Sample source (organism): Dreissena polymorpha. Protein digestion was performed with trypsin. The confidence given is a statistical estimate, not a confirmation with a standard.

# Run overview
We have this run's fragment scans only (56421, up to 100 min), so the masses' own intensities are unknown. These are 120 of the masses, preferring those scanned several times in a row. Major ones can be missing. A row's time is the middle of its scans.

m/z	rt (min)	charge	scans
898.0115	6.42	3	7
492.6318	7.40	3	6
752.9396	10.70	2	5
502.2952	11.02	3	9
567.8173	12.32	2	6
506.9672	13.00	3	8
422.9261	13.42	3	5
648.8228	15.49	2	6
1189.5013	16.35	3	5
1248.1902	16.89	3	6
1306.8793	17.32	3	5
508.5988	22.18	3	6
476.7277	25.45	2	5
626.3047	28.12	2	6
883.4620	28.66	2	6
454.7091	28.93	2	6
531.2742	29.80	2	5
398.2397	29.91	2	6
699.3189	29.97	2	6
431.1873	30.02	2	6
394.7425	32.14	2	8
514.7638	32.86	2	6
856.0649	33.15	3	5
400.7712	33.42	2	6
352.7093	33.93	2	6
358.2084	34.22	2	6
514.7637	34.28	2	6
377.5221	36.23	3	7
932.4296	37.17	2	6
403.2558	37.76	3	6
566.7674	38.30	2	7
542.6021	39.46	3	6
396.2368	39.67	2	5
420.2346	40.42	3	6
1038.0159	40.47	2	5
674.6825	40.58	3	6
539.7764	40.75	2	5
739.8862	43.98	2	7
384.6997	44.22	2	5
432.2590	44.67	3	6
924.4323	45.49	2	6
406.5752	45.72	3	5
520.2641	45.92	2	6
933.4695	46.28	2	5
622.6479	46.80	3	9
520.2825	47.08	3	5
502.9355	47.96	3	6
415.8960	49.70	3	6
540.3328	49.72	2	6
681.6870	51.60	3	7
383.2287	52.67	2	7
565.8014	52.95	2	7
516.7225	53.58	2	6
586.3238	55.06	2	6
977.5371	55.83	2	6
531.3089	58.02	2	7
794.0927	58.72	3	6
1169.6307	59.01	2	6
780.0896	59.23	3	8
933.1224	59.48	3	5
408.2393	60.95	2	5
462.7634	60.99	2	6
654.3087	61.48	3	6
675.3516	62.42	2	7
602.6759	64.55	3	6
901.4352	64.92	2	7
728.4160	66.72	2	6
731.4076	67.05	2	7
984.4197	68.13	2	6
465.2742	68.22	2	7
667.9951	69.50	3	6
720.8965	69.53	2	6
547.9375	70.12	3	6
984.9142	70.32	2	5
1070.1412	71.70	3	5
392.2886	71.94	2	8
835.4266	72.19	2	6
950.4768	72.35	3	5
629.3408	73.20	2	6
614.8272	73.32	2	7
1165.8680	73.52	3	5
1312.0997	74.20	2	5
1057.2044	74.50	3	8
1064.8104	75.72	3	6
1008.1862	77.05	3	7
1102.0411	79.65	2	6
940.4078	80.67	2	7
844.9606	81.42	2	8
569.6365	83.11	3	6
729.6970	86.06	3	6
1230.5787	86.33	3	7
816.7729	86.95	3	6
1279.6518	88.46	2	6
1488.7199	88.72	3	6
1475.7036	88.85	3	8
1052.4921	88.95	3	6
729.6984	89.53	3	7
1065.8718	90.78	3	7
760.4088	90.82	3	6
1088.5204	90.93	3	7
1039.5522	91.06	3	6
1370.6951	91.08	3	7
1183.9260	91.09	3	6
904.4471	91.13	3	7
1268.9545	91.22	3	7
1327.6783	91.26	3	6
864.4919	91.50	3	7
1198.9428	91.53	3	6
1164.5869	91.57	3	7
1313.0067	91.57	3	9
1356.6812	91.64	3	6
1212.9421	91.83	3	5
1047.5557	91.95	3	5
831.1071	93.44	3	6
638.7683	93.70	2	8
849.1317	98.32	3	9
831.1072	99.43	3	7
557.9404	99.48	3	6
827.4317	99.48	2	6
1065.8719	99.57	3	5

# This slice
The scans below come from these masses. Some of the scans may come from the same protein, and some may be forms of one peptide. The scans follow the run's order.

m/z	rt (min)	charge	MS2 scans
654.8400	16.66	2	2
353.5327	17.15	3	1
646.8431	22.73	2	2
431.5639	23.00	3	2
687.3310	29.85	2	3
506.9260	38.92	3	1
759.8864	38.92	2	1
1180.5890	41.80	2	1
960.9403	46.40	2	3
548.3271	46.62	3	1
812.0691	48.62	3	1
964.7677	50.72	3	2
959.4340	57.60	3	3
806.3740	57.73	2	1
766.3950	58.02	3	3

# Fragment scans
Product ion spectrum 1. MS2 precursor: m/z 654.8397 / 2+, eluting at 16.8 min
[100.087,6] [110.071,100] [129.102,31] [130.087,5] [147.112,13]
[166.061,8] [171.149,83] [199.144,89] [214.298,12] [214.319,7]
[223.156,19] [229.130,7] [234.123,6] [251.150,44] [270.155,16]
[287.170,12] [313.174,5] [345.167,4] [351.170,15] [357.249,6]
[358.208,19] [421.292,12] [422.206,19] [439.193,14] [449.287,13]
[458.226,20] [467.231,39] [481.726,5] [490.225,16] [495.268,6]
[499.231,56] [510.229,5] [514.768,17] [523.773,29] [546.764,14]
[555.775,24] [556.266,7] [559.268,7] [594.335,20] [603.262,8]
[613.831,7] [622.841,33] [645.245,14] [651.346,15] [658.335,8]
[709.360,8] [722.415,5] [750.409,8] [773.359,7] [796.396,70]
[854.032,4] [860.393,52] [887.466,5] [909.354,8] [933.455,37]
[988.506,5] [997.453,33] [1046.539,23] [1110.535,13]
Peptide: VVLHSDVHAGM(ox)K, 99%
Fragment assignments:
147.112: y1
351.170: y3
422.206: y4
559.268: y5
658.335: y6
773.359: y7
860.393: y8
997.453: y9
499.231: y9++
1110.535: y10
555.775: y10++
199.144: b2
449.287: b4
651.346: b6
750.409: b7
887.466: b8
129.102: y1-H2O
130.087: y1-NH3
287.170: y3-CH4SO
358.208: y4-CH4SO
495.268: y5-CH4SO
594.335: y6-CH4SO
709.360: y7-CH4SO
796.396: y8-CH4SO
933.455: y9-CH4SO
467.231: y9-CH4SO++
490.225: y9-H2O++
1046.539: y10-CH4SO
523.773: y10-CH4SO++
546.764: y10-H2O++
171.149: a2
421.292: a4
722.415: a7
622.841: p-CH4SO++
223.156: internal-LH-CO
251.150: internal-LH
439.193: internal-HSDV
110.071: Imm-H

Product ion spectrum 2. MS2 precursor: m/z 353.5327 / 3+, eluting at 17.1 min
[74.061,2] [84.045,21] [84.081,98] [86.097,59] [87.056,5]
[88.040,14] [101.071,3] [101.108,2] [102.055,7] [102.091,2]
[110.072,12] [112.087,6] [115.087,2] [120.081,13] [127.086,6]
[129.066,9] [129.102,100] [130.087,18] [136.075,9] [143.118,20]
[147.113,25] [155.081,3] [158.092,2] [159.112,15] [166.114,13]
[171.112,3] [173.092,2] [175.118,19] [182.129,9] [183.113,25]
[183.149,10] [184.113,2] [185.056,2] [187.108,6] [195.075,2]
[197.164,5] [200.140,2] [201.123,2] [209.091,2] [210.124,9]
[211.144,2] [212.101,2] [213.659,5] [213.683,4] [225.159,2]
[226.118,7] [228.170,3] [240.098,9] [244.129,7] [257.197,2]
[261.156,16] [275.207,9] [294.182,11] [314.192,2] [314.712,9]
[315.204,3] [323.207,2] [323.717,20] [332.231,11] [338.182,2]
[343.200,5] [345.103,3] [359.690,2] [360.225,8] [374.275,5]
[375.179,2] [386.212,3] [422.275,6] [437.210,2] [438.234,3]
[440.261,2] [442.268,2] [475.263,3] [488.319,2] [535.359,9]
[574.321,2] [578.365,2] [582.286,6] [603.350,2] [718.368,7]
Peptide: QVIDDNVKK, 99%
Fragment assignments:
147.113: y1
74.061: y1++
275.207: y2
374.275: y3
488.319: y4
603.350: y5
718.368: y6
359.690: y6++
129.102: y1-H2O
130.087: y1-NH3
257.197: y2-H2O
210.124: b2-H2O
323.207: b3-H2O
438.234: b4-H2O
101.071: a1
200.140: a2
84.045: Imm-Q-NH3
84.081: Imm-K-NH3
86.097: Imm-L/I
87.056: Imm-N
88.040: Imm-D
101.108: Imm-K

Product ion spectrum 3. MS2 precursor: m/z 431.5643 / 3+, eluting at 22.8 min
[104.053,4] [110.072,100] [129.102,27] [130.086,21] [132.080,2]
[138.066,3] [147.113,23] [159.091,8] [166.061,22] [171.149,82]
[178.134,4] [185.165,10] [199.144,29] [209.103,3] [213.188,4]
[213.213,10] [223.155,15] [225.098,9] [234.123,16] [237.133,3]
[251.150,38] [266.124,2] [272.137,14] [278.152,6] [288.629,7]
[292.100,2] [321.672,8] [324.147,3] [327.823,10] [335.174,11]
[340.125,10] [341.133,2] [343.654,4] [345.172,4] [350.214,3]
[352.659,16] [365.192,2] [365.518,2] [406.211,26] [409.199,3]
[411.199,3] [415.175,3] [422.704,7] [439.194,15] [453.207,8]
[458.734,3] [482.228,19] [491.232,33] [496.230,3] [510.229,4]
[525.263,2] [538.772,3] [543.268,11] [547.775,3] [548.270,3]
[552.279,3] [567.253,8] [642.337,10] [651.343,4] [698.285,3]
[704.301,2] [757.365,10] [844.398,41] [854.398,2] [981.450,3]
Against scan 1, the neutral mass is about 15.99 Da lighter. Recurring here: that scan's b2, b6 and y1. Moved by the same mass: that scan's y3 to 335.174, y4 to 406.211, y5 to 543.268, y6 to 642.337, y7 to 757.365.
Peptide: VVLHSDVHAGMK, 99%
Fragment assignments:
147.113: y1
278.152: y2
335.174: y3
406.211: y4
543.268: y5
272.137: y5++
642.337: y6
321.672: y6++
757.365: y7
844.398: y8
422.704: y8++
981.450: y9
491.232: y9++
327.823: y9+++
547.775: y10++
365.518: y10+++
199.144: b2
651.343: b6
129.102: y1-H2O
130.086: y1-NH3
482.228: y9-H2O++
538.772: y10-H2O++
171.149: a2
209.103: internal-HA
223.155: internal-LH-CO
225.098: internal-HS
237.133: internal-VH
251.150: internal-LH
266.124: internal-HAG
340.125: internal-HSD
365.192: internal-VHAG
439.194: internal-HSDV
453.207: internal-LHSD
104.053: Imm-M
110.072: Imm-H

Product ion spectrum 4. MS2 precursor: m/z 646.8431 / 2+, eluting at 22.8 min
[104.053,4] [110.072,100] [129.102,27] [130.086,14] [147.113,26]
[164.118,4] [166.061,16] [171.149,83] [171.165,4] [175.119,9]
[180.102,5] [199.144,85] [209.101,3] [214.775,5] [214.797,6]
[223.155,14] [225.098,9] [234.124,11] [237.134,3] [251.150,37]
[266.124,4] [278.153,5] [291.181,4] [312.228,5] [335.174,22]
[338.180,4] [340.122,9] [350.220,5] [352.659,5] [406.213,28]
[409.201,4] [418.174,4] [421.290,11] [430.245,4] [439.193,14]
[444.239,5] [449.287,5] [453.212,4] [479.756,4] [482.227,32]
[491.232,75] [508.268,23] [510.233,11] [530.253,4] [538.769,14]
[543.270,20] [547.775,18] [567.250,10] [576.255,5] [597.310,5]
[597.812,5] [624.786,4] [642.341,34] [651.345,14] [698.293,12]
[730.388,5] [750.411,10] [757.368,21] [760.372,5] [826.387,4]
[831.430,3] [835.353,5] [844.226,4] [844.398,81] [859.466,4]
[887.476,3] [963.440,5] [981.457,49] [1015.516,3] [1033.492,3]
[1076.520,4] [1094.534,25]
Same neutral mass as scan 3, at another charge and at about the same time. The peaks in common include that scan's y4, y5, y6, y7, y8, y9, y9++ and y10++.
Peptide: VVLHSDVHAGMK, 99%
Fragment assignments:
147.113: y1
278.153: y2
335.174: y3
406.213: y4
543.270: y5
642.341: y6
757.368: y7
844.398: y8
981.457: y9
491.232: y9++
1094.534: y10
547.775: y10++
597.310: y11++
199.144: b2
312.228: b3
449.287: b4
651.345: b6
750.411: b7
887.476: b8
444.239: b8++
479.756: b9++
508.268: b10++
129.102: y1-H2O
130.086: y1-NH3
826.387: y8-H2O
963.440: y9-H2O
482.227: y9-H2O++
1076.520: y10-H2O
538.769: y10-H2O++
171.149: a2
421.290: a4
223.155: internal-LH-CO
225.098: internal-HS
237.134: internal-VH
251.150: internal-LH
266.124: internal-HAG
338.180: internal-LHS
350.220: internal-VLH
439.193: internal-HSDV
453.212: internal-LHSD
104.053: Imm-M
110.072: Imm-H
597.812: y11++ M+1

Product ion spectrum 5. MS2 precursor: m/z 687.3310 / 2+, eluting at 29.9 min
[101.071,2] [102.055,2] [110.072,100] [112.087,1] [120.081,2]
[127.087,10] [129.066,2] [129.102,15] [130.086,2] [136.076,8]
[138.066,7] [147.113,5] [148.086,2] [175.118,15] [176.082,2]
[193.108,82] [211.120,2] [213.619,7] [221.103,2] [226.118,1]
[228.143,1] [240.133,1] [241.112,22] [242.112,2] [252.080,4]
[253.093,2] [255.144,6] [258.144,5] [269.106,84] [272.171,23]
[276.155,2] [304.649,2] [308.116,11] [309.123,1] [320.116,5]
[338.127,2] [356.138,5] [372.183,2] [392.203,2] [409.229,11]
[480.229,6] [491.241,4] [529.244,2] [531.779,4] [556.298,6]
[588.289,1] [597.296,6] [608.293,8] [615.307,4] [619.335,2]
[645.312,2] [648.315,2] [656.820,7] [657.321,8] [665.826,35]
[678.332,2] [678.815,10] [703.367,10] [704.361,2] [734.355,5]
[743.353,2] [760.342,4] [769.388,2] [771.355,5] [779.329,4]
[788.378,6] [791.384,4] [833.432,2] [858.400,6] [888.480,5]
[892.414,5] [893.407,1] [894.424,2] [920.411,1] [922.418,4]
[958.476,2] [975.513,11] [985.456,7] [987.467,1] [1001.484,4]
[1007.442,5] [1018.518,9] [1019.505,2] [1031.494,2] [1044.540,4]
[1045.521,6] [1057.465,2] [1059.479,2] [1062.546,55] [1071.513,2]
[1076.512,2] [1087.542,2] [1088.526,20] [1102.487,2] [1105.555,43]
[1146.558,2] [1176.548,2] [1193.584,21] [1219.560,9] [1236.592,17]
Peptide: HMSSGK(carb)FFHPR, 55% / anything else, 45%
Fragment assignments:
175.118: y1
272.171: y2
409.229: y3
556.298: y4
703.367: y5
1018.518: y8
1105.555: y9
1236.592: y10
269.106: b2
356.138: b3
1102.487: b9
255.144: y2-NH3
392.203: y3-NH3
1087.542: y9-H2O
1088.526: y9-NH3
1219.560: y10-NH3
338.127: b3-H2O
241.112: a2
678.815: p-NH3++
110.072: Imm-H
112.087: Imm-R-NH3
120.081: Imm-F

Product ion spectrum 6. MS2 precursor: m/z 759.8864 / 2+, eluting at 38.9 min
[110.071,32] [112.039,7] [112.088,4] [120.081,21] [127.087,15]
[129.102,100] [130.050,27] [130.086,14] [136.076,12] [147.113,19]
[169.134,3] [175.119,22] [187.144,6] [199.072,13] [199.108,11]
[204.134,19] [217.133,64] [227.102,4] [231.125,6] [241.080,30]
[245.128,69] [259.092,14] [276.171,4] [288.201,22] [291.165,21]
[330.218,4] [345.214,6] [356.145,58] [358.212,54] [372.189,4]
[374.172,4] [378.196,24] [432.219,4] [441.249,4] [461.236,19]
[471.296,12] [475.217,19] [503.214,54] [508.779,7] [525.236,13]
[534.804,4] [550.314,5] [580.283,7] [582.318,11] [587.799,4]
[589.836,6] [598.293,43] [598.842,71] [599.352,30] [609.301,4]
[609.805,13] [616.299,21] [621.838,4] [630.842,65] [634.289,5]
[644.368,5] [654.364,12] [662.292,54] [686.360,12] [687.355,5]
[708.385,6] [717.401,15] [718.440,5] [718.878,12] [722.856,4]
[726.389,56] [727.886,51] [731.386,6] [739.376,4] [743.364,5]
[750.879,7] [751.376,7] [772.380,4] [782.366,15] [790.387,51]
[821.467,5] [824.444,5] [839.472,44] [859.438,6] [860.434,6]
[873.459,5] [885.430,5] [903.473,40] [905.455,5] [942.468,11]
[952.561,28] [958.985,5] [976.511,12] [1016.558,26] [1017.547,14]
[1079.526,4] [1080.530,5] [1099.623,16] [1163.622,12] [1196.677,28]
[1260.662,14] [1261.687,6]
Peptide: (ac)-SEPFLIKHM(ox)SSGK, 99%
Fragment assignments:
147.113: y1
204.134: y2
291.165: y3
378.196: y4
525.236: y5
662.292: y6
790.387: y7
903.473: y8
1016.558: y9
508.779: y9++
1163.622: y10
582.318: y10++
630.842: y11++
130.050: b1
259.092: b2
356.145: b3
503.214: b4
616.299: b5
129.102: y1-H2O
130.086: y1-NH3
461.236: y5-CH4SO
726.389: y7-CH4SO
772.380: y7-H2O
952.561: y9-CH4SO
1099.623: y10-CH4SO
550.314: y10-CH4SO++
1196.677: y11-CH4SO
598.842: y11-CH4SO++
621.838: y11-H2O++
686.360: y12-H2O++
241.080: b2-H2O
598.293: b5-H2O
839.472: b7-H2O
475.217: a4
727.886: p-CH4SO++
750.879: p-H2O++
751.376: p-NH3++
199.108: internal-EP-CO
217.133: internal-PF-CO
227.102: internal-EP
245.128: internal-PF
358.212: internal-PFL
374.172: internal-EPF
471.296: internal-PFLI
110.071: Imm-H
120.081: Imm-F

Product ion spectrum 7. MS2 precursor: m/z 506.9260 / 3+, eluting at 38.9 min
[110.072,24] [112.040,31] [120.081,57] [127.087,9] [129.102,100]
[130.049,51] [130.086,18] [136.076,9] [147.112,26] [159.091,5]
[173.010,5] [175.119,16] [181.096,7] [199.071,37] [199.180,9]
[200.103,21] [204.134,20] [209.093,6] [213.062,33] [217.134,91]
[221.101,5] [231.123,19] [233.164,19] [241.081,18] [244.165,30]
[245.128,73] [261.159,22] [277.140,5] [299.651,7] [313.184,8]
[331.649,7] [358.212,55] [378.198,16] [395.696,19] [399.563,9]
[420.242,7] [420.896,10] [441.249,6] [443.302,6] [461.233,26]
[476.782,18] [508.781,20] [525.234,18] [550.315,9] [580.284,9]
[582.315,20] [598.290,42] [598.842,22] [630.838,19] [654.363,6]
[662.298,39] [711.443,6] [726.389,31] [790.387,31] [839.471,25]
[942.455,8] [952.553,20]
The same neutral mass as scan 6, in a different charge state and at about the same time. Recurring here: that scan's y2, y4, y5, y6, y7, y9++, y10++ and y11++.
Peptide: (ac)-SEPFLIKHM(ox)SSGK, 99%
Fragment assignments:
147.112: y1
204.134: y2
378.198: y4
525.234: y5
662.298: y6
331.649: y6++
790.387: y7
395.696: y7++
508.781: y9++
582.315: y10++
630.838: y11++
420.896: y11+++
130.049: b1
129.102: y1-H2O
130.086: y1-NH3
461.233: y5-CH4SO
299.651: y6-CH4SO++
726.389: y7-CH4SO
952.553: y9-CH4SO
476.782: y9-CH4SO++
550.315: y10-CH4SO++
598.842: y11-CH4SO++
241.081: b2-H2O
598.290: b5-H2O
839.471: b7-H2O
358.212: internal-PFL
110.072: Imm-H
120.081: Imm-F

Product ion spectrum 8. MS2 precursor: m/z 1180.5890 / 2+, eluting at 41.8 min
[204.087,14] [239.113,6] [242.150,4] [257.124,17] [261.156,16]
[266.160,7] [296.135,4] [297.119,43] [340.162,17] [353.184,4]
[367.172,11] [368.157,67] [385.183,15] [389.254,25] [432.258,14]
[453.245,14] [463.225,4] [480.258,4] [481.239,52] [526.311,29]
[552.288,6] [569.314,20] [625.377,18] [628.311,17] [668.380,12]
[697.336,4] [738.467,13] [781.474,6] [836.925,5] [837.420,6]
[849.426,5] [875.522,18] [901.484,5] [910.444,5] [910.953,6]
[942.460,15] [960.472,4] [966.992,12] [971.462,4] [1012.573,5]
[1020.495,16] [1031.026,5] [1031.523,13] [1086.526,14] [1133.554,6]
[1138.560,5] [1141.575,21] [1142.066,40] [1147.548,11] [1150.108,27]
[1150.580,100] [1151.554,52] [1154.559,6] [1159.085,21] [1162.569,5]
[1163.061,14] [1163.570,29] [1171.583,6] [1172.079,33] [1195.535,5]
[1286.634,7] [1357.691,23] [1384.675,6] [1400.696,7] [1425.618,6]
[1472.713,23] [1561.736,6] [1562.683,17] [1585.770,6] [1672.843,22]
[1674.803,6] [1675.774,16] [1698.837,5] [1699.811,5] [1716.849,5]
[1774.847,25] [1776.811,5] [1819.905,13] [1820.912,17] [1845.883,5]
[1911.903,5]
Peptide: no peptide assigned

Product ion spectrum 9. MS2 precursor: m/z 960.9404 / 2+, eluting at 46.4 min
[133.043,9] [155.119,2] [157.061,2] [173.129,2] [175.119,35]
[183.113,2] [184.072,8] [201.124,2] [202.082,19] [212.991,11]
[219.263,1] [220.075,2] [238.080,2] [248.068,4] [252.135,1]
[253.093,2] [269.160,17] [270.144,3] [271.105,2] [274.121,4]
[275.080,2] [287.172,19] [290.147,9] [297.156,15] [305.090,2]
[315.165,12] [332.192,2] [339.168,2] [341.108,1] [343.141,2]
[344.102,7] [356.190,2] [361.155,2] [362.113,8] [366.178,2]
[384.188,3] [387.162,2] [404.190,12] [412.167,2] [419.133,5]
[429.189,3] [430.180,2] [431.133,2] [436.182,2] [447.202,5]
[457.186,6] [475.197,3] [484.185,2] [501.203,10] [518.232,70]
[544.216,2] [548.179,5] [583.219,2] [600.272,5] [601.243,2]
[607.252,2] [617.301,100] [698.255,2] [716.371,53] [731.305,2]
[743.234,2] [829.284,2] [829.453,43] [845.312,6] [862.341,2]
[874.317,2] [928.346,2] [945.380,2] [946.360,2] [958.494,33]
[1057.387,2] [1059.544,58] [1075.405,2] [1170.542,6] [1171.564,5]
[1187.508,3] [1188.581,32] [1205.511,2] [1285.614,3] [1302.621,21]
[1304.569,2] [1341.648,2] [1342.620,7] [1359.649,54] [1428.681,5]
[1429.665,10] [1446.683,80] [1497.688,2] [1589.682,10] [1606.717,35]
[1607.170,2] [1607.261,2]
Peptide: GGSLC(cam)SGNETELVVNNDR, 99%
Fragment assignments:
175.119: y1
290.147: y2
404.190: y3
518.232: y4
617.301: y5
716.371: y6
829.453: y7
958.494: y8
1059.544: y9
1188.581: y10
1302.621: y11
1359.649: y12
1446.683: y13
1606.717: y14
202.082: b3
315.165: b4
475.197: b5
862.341: b9
1205.511: b12
1304.569: b13
387.162: y3-NH3
501.203: y4-NH3
600.272: y5-NH3
1171.564: y10-NH3
1285.614: y11-NH3
1341.648: y12-H2O
1342.620: y12-NH3
1428.681: y13-H2O
1429.665: y13-NH3
1589.682: y14-NH3
184.072: b3-H2O
297.156: b4-H2O
457.186: b5-H2O
544.216: b6-H2O
601.243: b7-H2O
845.312: b9-NH3
945.380: b10-H2O
946.360: b10-NH3
1075.405: b11-NH3
1187.508: b12-H2O
287.172: a4
447.202: a5
173.129: internal-SL-CO
183.113: internal-SL-H2O
201.124: internal-SL
220.075: internal-C(cam)S-CO
248.068: internal-C(cam)S
274.121: internal-LC(cam)
305.090: internal-C(cam)SG
343.141: internal-SLC(cam)-H2O
361.155: internal-SLC(cam)
419.133: internal-C(cam)SGN
133.043: Imm-C(cam)

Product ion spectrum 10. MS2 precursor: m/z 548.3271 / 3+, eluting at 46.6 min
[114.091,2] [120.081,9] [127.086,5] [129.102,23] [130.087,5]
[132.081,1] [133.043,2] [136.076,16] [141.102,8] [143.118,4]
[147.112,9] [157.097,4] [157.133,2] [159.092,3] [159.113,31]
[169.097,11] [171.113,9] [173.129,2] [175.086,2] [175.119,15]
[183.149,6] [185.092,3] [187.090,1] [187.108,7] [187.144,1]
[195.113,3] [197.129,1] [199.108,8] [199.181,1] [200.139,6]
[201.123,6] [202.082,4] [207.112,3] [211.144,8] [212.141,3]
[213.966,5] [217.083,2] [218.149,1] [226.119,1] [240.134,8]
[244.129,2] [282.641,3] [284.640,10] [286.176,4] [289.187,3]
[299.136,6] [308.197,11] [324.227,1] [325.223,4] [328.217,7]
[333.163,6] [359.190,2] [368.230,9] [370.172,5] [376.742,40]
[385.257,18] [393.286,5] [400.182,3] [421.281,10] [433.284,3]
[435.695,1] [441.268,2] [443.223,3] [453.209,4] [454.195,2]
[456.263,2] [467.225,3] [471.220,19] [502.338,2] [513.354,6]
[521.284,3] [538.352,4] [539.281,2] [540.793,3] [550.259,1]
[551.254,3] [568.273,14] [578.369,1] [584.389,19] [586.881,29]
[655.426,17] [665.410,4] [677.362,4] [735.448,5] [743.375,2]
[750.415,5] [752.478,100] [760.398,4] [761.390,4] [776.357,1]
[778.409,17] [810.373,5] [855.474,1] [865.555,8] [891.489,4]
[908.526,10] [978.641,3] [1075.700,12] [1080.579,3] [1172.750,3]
Peptide: TPSNAPPLLPAAKPIR, 98%
Fragment assignments:
175.119: y1
385.257: y3
513.354: y4
584.389: y5
655.426: y6
328.217: y6++
752.478: y7
376.742: y7++
865.555: y8
433.284: y8++
978.641: y9
1075.700: y10
538.352: y10++
1172.750: y11
586.881: y11++
199.108: b2
400.182: b4
471.220: b5
568.273: b6
778.409: b8
891.489: b9
368.230: y3-NH3
735.448: y7-NH3
578.369: y11-NH3++
453.209: b5-H2O
454.195: b5-NH3
550.259: b6-H2O
760.398: b8-H2O
761.390: b8-NH3
171.113: a2
443.223: a5
750.415: a8
141.102: internal-AP-CO
157.097: internal-PS-CO
169.097: internal-AP
183.149: internal-PL-CO
185.092: internal-PS
195.113: internal-PP
200.139: internal-AK
202.082: internal-SN
211.144: internal-PL
240.134: internal-PAA
299.136: internal-PSN
308.197: internal-PPL
324.227: internal-PLL
370.172: internal-PSNA
421.281: internal-PPLL
467.225: internal-PSNAP

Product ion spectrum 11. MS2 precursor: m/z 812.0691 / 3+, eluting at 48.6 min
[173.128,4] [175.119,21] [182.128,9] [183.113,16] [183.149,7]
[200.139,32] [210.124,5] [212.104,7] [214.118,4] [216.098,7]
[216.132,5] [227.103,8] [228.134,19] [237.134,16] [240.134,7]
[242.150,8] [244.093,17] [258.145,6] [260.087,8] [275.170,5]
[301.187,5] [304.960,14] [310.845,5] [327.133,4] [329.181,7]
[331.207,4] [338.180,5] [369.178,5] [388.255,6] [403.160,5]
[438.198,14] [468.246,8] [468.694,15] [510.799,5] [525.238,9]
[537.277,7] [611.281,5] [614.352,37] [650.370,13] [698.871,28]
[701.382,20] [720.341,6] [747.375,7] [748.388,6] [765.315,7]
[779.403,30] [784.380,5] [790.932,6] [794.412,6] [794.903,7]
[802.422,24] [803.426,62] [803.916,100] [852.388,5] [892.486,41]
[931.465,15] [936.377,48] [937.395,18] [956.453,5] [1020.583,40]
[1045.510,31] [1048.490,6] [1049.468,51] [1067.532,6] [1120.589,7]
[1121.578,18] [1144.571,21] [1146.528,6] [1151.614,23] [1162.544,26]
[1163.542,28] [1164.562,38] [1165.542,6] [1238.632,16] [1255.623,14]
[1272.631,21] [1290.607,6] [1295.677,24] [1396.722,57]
Peptide: VHSDPNDGNLIQVNETSPELQK, 99%
Fragment assignments:
275.170: y2
388.255: y3
614.352: y5
701.382: y6
802.422: y7
931.465: y8
1045.510: y9
1144.571: y10
1272.631: y11
237.134: b2
765.315: b7
936.377: b9
468.694: b9++
1049.468: b10
525.238: b10++
1162.544: b11
1290.607: b12
258.145: y2-NH3
1255.623: y11-NH3
403.160: b8-NH3++
468.246: internal-PELQ
1163.542: b11 M+1

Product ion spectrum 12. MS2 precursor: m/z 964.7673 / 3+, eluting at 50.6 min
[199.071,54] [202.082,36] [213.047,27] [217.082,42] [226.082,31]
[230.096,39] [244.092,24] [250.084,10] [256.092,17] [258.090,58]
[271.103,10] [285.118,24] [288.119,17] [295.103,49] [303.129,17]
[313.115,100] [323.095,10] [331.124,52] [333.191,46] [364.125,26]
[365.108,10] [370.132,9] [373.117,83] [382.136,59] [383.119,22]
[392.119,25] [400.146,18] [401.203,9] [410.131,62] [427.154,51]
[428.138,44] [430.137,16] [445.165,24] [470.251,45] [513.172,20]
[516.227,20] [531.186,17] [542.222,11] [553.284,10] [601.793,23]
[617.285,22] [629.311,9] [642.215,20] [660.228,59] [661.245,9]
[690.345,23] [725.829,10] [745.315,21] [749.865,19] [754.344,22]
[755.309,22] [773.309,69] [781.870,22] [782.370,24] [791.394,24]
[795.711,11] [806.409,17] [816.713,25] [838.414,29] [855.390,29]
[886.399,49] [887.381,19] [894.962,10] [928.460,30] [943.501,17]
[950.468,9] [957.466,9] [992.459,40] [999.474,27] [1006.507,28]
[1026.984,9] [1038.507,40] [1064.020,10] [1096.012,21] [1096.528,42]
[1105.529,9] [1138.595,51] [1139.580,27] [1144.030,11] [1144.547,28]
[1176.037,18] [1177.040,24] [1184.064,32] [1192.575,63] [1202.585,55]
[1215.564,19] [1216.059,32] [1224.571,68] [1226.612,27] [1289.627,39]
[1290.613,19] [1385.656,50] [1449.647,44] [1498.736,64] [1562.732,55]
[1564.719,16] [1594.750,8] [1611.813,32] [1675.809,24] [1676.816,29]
Peptide: GGSENPC(cam)DGTEIILC(cam)SPIHTHM(ox)HWK, 99%
Fragment assignments:
333.191: y2
470.251: y3
617.285: y4
754.344: y5
855.390: y6
992.459: y7
1105.529: y8
1202.585: y9
601.793: y9++
1289.627: y10
1449.647: y11
1562.732: y12
781.870: y12++
1675.809: y13
838.414: y13++
894.962: y14++
1038.507: y17++
1096.012: y18++
1176.037: y19++
1224.571: y20++
202.082: b3
331.124: b4
445.165: b5
542.222: b6
553.284: y4-CH4SO
690.345: y5-CH4SO
791.394: y6-CH4SO
1138.595: y9-CH4SO
1385.656: y11-CH4SO
1498.736: y12-CH4SO
1611.813: y13-CH4SO
806.409: y13-CH4SO++
950.468: y15-H2O++
1006.507: y17-CH4SO++
1064.020: y18-CH4SO++
1215.564: y20-H2O++
1216.059: y20-NH3++
313.115: b4-H2O
427.154: b5-H2O
428.138: b5-NH3
303.129: a4
288.119: internal-GTE
373.117: internal-PC(cam)D
401.203: internal-GTEI
430.137: internal-PC(cam)DG
531.186: internal-PC(cam)DGT
660.228: internal-PC(cam)DGTE
782.370: y12++ M+1
1676.816: y13 M+1

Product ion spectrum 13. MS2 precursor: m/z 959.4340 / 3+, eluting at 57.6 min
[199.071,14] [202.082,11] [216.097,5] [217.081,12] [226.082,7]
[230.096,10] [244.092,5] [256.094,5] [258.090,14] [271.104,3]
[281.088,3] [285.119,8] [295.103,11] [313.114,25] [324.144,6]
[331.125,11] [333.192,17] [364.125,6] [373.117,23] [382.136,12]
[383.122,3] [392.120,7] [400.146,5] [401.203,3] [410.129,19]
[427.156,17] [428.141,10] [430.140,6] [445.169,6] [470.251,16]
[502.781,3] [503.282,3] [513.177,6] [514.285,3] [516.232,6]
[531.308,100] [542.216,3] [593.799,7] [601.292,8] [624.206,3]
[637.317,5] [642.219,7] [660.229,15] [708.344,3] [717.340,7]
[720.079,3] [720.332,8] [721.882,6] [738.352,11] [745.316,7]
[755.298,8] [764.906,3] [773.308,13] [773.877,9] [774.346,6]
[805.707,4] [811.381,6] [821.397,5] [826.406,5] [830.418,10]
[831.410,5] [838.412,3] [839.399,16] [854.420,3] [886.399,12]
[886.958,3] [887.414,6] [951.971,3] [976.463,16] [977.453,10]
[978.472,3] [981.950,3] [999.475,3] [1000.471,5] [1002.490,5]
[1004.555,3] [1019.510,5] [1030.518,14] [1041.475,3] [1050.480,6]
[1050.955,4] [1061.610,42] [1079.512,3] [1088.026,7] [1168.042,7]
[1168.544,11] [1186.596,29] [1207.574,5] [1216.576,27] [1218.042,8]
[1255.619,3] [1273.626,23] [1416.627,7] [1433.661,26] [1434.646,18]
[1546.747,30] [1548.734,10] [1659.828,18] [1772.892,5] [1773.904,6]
Relative to scan 12, the neutral mass is about 16.00 Da lighter. Recurring here: scan 12's b3, b4, b5, b6, y2 and y3. Shifted by that mass: that scan's y4 to 601.292, y5 to 738.352, y6 to 839.399, y7 to 976.463, y9 to 1186.596.
Peptide: GGSENPC(cam)DGTEIILC(cam)SPIHTHMHWK, 99%
Fragment assignments:
333.192: y2
470.251: y3
601.292: y4
738.352: y5
839.399: y6
976.463: y7
1186.596: y9
593.799: y9++
1273.626: y10
637.317: y10++
1433.661: y11
717.340: y11++
1546.747: y12
773.877: y12++
1659.828: y13
830.418: y13++
1772.892: y14
886.958: y14++
1030.518: y17++
1088.026: y18++
1168.042: y19++
1216.576: y20++
202.082: b3
331.125: b4
445.169: b5
542.216: b6
821.397: y6-H2O
1255.619: y10-H2O
1416.627: y11-NH3
1079.512: y18-NH3++
1207.574: y20-H2O++
313.114: b4-H2O
427.156: b5-H2O
428.141: b5-NH3
199.071: internal-SE-H2O
216.097: internal-EN-CO
217.081: internal-SE
226.082: internal-EN-H2O
230.096: internal-PC(cam)-CO
244.092: internal-EN
258.090: internal-PC(cam)
324.144: internal-HW
373.117: internal-PC(cam)D
401.203: internal-GTEI
430.140: internal-PC(cam)DG
660.229: internal-PC(cam)DGTE
1168.544: y19++ M+1
1773.904: y14 M+1

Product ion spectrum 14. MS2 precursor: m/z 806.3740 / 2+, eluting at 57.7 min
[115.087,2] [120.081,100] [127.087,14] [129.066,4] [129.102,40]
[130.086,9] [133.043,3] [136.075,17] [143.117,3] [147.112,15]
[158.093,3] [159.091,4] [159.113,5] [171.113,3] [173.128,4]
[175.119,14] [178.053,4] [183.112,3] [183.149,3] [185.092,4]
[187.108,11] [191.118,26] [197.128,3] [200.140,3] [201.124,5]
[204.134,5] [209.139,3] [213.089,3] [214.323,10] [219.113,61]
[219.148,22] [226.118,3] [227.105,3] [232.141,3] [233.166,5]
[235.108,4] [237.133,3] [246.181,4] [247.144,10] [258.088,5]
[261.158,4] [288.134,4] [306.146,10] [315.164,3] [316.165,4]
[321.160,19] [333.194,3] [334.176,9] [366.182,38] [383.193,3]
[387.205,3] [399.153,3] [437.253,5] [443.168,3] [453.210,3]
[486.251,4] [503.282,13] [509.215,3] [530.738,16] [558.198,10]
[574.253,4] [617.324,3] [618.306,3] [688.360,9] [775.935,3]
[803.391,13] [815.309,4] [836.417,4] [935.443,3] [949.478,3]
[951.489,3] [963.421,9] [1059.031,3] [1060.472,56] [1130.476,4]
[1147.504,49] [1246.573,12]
Peptide: FAFVSPC(cam)N(deam)ANQEVK, 95% / FAFVSPC(cam)NAN(deam)QEVK, 5%
These differ only in where the modification sits.
Fragment assignments for the leading candidate:
147.112: y1
246.181: y2
503.282: y4
617.324: y5
688.360: y6
803.391: y7
963.421: y8
1060.472: y9
530.738: y9++
1147.504: y10
574.253: y10++
1246.573: y11
219.113: b2
366.182: b3
129.102: y1-H2O
130.086: y1-NH3
486.251: y4-NH3
1130.476: y10-NH3
191.118: a2
159.113: internal-VS-CO
185.092: internal-SP
187.108: internal-VS
219.148: internal-FV-CO
247.144: internal-FV
258.088: internal-PC(cam)
316.165: internal-FVS-H2O
334.176: internal-FVS
558.198: internal-PC(cam)N(deam)AN
120.081: Imm-F
133.043: Imm-C(cam)

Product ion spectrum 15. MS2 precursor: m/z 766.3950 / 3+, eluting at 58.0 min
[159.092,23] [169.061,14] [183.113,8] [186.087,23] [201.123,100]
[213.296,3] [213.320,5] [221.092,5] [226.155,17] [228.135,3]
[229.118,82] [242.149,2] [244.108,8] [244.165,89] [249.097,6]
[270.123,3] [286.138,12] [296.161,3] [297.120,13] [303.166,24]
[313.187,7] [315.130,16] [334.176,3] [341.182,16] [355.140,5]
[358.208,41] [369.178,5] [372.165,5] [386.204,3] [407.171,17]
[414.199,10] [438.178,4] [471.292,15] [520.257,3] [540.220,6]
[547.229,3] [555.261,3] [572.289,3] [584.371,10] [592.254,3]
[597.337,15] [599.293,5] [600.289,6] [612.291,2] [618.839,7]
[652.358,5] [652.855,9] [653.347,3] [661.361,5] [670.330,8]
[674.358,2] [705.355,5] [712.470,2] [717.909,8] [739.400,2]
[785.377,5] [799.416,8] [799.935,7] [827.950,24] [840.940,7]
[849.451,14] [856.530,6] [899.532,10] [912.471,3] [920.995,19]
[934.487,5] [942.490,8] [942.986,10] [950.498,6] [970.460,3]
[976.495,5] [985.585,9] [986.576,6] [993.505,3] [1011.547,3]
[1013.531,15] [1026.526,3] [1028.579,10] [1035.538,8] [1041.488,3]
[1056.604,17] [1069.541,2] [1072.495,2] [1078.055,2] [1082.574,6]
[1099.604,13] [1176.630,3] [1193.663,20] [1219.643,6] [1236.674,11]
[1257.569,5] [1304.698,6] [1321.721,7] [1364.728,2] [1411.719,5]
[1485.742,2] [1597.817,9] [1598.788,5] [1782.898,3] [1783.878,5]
Peptide: unassigned

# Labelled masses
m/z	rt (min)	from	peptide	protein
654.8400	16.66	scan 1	VVLHSDVHAGM(ox)K	Uncharacterized protein (A0A9D4KVR5)
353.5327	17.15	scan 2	QVIDDNVKK	F-BAR domain-containing protein (A0A9D4N4H7)
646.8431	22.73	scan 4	VVLHSDVHAGMK	Uncharacterized protein (A0A9D4KVR5)
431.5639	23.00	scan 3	VVLHSDVHAGMK	Uncharacterized protein (A0A9D4KVR5)
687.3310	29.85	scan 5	HMSSGK(carb)FFHPR (uncertain)	Uncharacterized protein (A0A9D4KVR5), if the peptide is right
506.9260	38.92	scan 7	(ac)-SEPFLIKHM(ox)SSGK	Uncharacterized protein (A0A9D4KVR5)
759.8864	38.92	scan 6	(ac)-SEPFLIKHM(ox)SSGK	Uncharacterized protein (A0A9D4KVR5)
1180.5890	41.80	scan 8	unlabelled	-
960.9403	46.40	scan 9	GGSLC(cam)SGNETELVVNNDR	Uncharacterized protein (A0A9D4KVR5)
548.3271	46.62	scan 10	TPSNAPPLLPAAKPIR	F-BAR domain-containing protein (A0A9D4N4H7)
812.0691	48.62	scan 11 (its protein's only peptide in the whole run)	VHSDPNDGNLIQVNETSPELQK	AAA+ ATPase domain-containing protein (A0A9D4GCR1) (rests on one peptide)
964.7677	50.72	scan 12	GGSENPC(cam)DGTEIILC(cam)SPIHTHM(ox)HWK	Uncharacterized protein (A0A9D4KVR5)
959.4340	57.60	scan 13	GGSENPC(cam)DGTEIILC(cam)SPIHTHMHWK	Uncharacterized protein (A0A9D4KVR5)
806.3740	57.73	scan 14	FAFVSPC(cam)N(deam)ANQEVK (site uncertain)	Uncharacterized protein (A0A9D4KVR5)
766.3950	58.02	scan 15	unlabelled	-

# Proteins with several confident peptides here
- Scans 1, 3, 4, 6, 7, 9, 12, 13 and 14: 5 peptides of Uncharacterized protein (DPMN_089093, A0A9D4KVR5). These scans cover residues 2-14, 20-44, 68-85 and 123-148 of its 150 residues. Scan 5 may belong here too.
- Scans 2 and 10: 2 peptides of F-BAR domain-containing protein (DPMN_011878, A0A9D4N4H7). These scans cover residues 117-125 and 301-316 of its 347 residues.